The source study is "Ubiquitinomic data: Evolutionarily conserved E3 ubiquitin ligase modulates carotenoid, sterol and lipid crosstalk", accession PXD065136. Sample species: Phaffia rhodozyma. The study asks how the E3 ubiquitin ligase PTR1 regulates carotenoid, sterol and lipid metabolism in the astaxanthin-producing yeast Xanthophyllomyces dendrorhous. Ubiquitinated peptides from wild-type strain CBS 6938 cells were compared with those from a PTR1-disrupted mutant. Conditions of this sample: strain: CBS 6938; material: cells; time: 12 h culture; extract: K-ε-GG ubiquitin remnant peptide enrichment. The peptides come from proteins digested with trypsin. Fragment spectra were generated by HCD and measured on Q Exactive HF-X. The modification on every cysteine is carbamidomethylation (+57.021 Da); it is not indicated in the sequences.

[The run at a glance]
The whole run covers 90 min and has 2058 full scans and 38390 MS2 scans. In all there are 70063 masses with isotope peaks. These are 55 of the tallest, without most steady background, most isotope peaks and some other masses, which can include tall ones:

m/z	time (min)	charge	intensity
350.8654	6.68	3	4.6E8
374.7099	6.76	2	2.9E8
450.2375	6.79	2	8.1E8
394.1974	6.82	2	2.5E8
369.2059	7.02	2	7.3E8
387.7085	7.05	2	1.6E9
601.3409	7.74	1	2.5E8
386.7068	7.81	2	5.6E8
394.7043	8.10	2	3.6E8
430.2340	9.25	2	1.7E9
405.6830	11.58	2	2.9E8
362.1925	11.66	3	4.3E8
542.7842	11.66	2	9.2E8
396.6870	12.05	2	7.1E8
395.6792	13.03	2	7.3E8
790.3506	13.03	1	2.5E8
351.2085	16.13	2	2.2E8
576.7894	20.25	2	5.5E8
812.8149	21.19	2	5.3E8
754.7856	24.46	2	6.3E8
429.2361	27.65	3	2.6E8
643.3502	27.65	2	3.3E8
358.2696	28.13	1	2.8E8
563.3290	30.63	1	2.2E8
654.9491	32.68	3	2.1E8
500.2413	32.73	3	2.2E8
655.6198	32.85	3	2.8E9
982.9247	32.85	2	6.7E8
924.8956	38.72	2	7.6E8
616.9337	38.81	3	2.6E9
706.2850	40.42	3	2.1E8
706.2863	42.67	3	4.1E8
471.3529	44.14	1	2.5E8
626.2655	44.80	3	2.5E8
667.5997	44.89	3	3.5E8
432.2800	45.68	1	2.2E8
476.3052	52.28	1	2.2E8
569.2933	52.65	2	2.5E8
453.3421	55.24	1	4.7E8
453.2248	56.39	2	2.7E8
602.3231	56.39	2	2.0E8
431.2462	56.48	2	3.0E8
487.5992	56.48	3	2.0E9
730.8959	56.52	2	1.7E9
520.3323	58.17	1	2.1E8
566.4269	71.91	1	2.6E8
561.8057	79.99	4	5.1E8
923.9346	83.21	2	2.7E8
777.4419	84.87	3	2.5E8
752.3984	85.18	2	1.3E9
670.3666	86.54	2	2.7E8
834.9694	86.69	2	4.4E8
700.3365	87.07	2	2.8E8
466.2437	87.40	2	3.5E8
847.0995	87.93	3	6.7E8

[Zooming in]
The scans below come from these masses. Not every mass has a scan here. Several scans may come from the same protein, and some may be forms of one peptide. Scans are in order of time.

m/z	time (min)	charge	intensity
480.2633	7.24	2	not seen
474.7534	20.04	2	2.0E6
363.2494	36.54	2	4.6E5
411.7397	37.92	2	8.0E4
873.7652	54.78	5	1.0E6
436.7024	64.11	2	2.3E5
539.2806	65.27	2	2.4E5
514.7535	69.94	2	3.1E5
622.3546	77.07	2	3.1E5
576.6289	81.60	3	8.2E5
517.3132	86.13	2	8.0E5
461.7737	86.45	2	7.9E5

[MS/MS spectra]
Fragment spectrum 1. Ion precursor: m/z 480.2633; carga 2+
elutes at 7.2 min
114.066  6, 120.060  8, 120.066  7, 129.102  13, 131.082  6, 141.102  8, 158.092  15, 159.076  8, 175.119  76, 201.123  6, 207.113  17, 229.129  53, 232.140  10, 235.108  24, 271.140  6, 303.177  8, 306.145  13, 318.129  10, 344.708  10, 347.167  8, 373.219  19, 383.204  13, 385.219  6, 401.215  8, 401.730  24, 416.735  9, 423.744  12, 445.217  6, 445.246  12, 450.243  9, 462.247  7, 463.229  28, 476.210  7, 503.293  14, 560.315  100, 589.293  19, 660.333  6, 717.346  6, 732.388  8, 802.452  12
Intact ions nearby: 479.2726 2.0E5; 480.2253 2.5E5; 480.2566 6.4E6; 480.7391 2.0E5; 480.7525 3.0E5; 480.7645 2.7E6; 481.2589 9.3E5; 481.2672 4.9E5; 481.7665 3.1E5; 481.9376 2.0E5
Top candidate: SLVALGEDR (confidence 85%) / something unlisted (confidence 15%)
Explained peaks:
y1-NH3+	158.092
y1+	175.119
b2+	201.123
y4+	476.210
y5+	589.293
y6+	660.333

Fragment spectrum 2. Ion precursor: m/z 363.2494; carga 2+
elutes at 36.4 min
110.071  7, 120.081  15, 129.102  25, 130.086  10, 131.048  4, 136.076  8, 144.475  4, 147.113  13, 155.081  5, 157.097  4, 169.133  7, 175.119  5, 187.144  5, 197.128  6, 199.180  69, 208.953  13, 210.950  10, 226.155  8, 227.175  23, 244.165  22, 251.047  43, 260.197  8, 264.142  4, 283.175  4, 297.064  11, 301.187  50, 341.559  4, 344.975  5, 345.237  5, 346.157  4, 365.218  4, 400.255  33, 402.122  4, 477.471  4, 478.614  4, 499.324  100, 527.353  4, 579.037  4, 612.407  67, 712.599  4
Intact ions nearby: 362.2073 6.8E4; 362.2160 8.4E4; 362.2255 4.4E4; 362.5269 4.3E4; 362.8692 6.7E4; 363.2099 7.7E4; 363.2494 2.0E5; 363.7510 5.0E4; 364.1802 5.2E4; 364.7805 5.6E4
Top candidate: ILVVGPK (confidence 99%)
Explained peaks:
y1-H2O+	129.102
y1-NH3+	130.086
y1+	147.113
int. GP	155.081
int. VG	157.097
a2+	199.180
y2-H2O+	226.155
b2+	227.175
y2+	244.165
y3-H2O+	283.175
y3+	301.187
y4+	400.255
y5+	499.324
y6+	612.407

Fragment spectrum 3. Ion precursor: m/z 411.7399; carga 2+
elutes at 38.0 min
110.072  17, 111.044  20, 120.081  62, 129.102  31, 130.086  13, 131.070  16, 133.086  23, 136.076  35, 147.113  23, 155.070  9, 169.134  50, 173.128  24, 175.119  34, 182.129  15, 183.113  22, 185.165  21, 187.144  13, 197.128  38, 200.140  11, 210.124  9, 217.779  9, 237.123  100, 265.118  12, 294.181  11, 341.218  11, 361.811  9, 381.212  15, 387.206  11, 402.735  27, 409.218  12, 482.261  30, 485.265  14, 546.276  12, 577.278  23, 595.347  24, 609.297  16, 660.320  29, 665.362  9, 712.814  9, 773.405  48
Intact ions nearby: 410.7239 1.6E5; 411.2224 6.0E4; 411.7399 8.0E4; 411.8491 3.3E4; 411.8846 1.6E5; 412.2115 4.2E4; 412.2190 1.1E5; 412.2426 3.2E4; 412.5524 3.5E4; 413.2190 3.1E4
Top candidate: QVLTSFK (confidence 99%)
Explained peaks:
imm. F	120.081
y1-H2O+	129.102
y1-NH3+	130.086
y1+	147.113
a2+	200.140
b2-H2O+	210.124
y2+	294.181
b3+	341.218
y3+	381.212
precursor-H2O++	402.735
y4+	482.261
y5+	595.347

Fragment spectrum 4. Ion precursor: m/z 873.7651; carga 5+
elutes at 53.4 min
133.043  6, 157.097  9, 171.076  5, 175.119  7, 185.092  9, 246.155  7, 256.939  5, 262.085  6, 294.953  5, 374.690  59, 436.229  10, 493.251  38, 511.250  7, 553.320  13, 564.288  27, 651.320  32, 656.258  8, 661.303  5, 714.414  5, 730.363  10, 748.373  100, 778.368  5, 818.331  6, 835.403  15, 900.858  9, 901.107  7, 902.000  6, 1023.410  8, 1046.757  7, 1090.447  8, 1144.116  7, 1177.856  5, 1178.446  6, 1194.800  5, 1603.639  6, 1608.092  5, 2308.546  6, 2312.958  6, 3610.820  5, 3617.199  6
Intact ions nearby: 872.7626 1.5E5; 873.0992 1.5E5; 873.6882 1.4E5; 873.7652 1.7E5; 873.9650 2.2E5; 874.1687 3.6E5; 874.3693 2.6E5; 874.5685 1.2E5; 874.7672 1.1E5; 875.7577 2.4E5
Top candidate: none found

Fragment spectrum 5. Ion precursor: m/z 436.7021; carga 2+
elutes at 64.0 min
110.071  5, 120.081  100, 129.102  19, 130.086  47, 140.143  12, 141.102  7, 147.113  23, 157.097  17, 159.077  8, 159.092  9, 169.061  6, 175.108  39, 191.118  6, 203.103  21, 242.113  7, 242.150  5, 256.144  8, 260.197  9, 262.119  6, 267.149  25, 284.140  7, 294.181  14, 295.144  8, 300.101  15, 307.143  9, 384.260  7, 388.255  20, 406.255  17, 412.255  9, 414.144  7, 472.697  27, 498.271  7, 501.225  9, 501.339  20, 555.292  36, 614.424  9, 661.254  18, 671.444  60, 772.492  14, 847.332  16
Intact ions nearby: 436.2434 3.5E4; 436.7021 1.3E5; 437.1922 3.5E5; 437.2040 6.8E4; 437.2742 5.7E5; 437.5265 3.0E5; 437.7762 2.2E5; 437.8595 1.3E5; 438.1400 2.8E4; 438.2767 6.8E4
Top candidate: EGMGGFFK (confidence 99%)
Explained peaks:
imm. F	120.081
y1-H2O+	129.102
y1-NH3+	130.086
y1+	147.113
a2+	159.077
b2-H2O+	169.061
int. GGF	262.119
y2+	294.181
b3-H2O+	300.101
b5-H2O+	414.144
y4+	498.271
y5+	555.292
Apparently also in the isolation window: TTGLLGALK [z=2] - b2+ 203.103, y2+ 260.197, y4+ 388.255, y5+ 501.339, y6+ 614.424, y7+ 671.444, y8+ 772.492

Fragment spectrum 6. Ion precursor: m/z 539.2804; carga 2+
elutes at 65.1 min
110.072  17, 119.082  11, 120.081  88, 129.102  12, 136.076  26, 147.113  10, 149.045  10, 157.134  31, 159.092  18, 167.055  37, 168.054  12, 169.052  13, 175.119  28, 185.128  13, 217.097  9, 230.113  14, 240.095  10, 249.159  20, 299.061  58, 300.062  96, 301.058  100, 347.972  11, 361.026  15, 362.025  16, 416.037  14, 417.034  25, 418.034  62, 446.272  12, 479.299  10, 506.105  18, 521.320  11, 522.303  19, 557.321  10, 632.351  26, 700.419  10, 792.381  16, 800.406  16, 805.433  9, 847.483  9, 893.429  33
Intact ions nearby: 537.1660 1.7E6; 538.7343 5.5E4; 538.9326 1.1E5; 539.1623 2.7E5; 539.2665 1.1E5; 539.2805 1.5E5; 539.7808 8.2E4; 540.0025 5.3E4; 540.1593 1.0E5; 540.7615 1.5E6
Top candidate: AITCWTIGR (confidence 99%)
Explained peaks:
a2+	157.134
imm. W	159.092
y1+	175.119
b2+	185.128
y4+	446.272
y5+	632.351
y6+	792.381
y7+	893.429

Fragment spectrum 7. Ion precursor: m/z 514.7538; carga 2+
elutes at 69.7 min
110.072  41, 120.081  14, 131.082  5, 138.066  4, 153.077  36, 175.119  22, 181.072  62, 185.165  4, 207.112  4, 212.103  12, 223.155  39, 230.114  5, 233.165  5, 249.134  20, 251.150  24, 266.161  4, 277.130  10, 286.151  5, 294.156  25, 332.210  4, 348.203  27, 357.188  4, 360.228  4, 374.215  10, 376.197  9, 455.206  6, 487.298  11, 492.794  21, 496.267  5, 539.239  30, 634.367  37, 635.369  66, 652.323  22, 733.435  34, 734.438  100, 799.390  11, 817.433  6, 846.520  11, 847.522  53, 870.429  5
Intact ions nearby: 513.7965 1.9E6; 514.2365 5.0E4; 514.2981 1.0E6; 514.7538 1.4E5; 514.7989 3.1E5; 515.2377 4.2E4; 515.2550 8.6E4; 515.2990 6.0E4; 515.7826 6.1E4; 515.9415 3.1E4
Top candidate: ASAFLGFCR (confidence 99%)
Explained peaks:
imm. F	120.081
a2+	131.082
y1+	175.119
b3-H2O+	212.103
b3+	230.114
y4+	539.239
y5+	652.323
y6+	799.390
y7+	870.429

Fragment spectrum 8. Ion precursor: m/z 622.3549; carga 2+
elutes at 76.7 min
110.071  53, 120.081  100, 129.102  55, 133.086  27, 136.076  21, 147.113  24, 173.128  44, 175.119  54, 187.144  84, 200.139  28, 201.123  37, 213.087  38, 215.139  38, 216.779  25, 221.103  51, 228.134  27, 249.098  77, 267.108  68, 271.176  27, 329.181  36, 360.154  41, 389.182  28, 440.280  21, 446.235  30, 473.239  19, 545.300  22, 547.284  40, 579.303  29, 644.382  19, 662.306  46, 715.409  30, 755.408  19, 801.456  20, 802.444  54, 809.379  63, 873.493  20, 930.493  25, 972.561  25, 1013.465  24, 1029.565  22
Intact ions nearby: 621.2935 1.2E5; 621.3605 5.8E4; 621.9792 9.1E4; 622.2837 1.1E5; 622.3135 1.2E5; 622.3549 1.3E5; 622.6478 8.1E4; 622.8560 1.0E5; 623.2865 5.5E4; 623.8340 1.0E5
Top candidate: SLLENAAVTIGR (confidence 90%)
Explained peaks:
a2+	173.128
y1+	175.119
b2+	201.123
y8+	801.456
y9+	930.493

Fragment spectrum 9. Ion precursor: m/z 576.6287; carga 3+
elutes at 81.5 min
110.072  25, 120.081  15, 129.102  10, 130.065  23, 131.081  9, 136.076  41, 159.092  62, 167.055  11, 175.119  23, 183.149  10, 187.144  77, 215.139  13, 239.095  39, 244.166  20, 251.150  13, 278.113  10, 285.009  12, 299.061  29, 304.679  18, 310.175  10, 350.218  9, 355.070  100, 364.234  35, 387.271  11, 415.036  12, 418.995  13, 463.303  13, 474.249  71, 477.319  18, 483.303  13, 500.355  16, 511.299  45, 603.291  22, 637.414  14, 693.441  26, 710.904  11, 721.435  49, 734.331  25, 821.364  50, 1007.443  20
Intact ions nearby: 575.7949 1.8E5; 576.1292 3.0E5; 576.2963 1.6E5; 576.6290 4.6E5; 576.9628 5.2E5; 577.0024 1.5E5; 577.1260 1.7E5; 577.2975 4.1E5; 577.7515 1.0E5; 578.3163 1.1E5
Top candidate: TRPGVPLWSMEPAMR (confidence 99%)
Explained peaks:
imm. W	159.092
y1+	175.119
b6++	304.679
y4+	474.249
a5+	483.303
b5+	511.299
y5+	603.291
a7+	693.441
b7+	721.435
y6+	734.331
y7+	821.364
y8+	1007.443

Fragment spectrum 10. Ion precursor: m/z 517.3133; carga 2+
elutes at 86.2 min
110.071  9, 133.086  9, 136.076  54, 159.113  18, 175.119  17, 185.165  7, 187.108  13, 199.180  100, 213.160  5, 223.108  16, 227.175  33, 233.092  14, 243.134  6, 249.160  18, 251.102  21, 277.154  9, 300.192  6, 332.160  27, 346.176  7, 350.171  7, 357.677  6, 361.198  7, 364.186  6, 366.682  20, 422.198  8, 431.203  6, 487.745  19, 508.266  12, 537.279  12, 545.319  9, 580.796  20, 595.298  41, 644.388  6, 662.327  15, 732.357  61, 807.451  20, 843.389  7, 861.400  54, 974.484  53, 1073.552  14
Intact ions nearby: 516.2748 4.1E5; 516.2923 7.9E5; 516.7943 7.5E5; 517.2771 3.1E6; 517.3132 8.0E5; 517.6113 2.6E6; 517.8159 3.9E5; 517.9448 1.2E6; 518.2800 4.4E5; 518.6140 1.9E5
Top candidate: ILYVWAIR (confidence 99%)
Explained peaks:
imm. Y	136.076
y1+	175.119
a2+	199.180
b2+	227.175
y4+	545.319
y5+	644.388
y6+	807.451

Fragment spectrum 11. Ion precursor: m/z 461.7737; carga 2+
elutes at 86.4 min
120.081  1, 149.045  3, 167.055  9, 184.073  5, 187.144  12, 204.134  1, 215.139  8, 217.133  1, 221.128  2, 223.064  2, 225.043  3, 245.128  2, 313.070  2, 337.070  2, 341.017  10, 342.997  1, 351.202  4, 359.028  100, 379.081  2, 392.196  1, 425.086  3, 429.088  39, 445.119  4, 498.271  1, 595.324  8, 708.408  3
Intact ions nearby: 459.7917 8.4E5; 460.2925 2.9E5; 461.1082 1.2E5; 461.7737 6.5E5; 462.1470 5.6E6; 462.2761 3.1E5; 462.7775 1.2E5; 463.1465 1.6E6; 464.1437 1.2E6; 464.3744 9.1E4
Top candidate: TLIPFFGK (confidence 90%)
Explained peaks:
imm. F	120.081
a2+	187.144
y2+	204.134
b2+	215.139
y3+	351.202
y4+	498.271
y5+	595.324
y6+	708.408

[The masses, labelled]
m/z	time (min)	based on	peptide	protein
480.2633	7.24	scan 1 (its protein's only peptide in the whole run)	SLVALGEDR	Vacuolar sorting protein/ubiquitin receptor VPS23 (A0A0F7SQJ6) (rests on one peptide)
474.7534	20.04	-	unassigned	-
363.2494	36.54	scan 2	ILVVGPK	Mitochondrial carrier protein (A0A0F7SNF4)
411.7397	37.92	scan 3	QVLTSFK	Nuclear transport receptor Karyopherin-beta2/Transportin (Importin beta superfamily) (A0A0F7SQ57)
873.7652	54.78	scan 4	unassigned	-
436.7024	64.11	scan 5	EGMGGFFK	Mitochondrial carrier protein (A0A0F7SNF4)
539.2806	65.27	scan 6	AITCWTIGR	Nuclear transport receptor Karyopherin-beta2/Transportin (Importin beta superfamily) (A0A0F7SQ57)
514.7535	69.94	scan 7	ASAFLGFCR	Nuclear transport receptor Karyopherin-beta2/Transportin (Importin beta superfamily) (A0A0F7SQ57)
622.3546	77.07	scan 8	SLLENAAVTIGR	Nuclear transport receptor Karyopherin-beta2/Transportin (Importin beta superfamily) (A0A0F7SQ57)
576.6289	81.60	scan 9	TRPGVPLWSMEPAMR	Tbc1 domain family protein (A0A0F7SVG8)
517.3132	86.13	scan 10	ILYVWAIR	Tbc1 domain family protein (A0A0F7SVG8)
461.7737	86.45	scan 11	TLIPFFGK	Mitochondrial carrier protein (A0A0F7SNF4)

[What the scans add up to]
- Scans 2, 5 and 11: 3 peptides of Mitochondrial carrier protein (A0A0F7SNF4, Phaffia rhodozyma). These scans cover residues 260-267, 273-279 and 289-296 of its 298 residues.
- Scans 3, 6, 7 and 8: 4 peptides of Nuclear transport receptor Karyopherin-beta2/Transportin (Importin beta superfamily) (A0A0F7SQ57, Phaffia rhodozyma). These scans cover residues 473-481, 812-823, 857-865 and 901-907 of its 935 residues.
- Scans 9 and 10: 2 peptides of Tbc1 domain family protein (A0A0F7SVG8, Phaffia rhodozyma). These scans cover residues 365-379 and 384-391 of its 648 residues.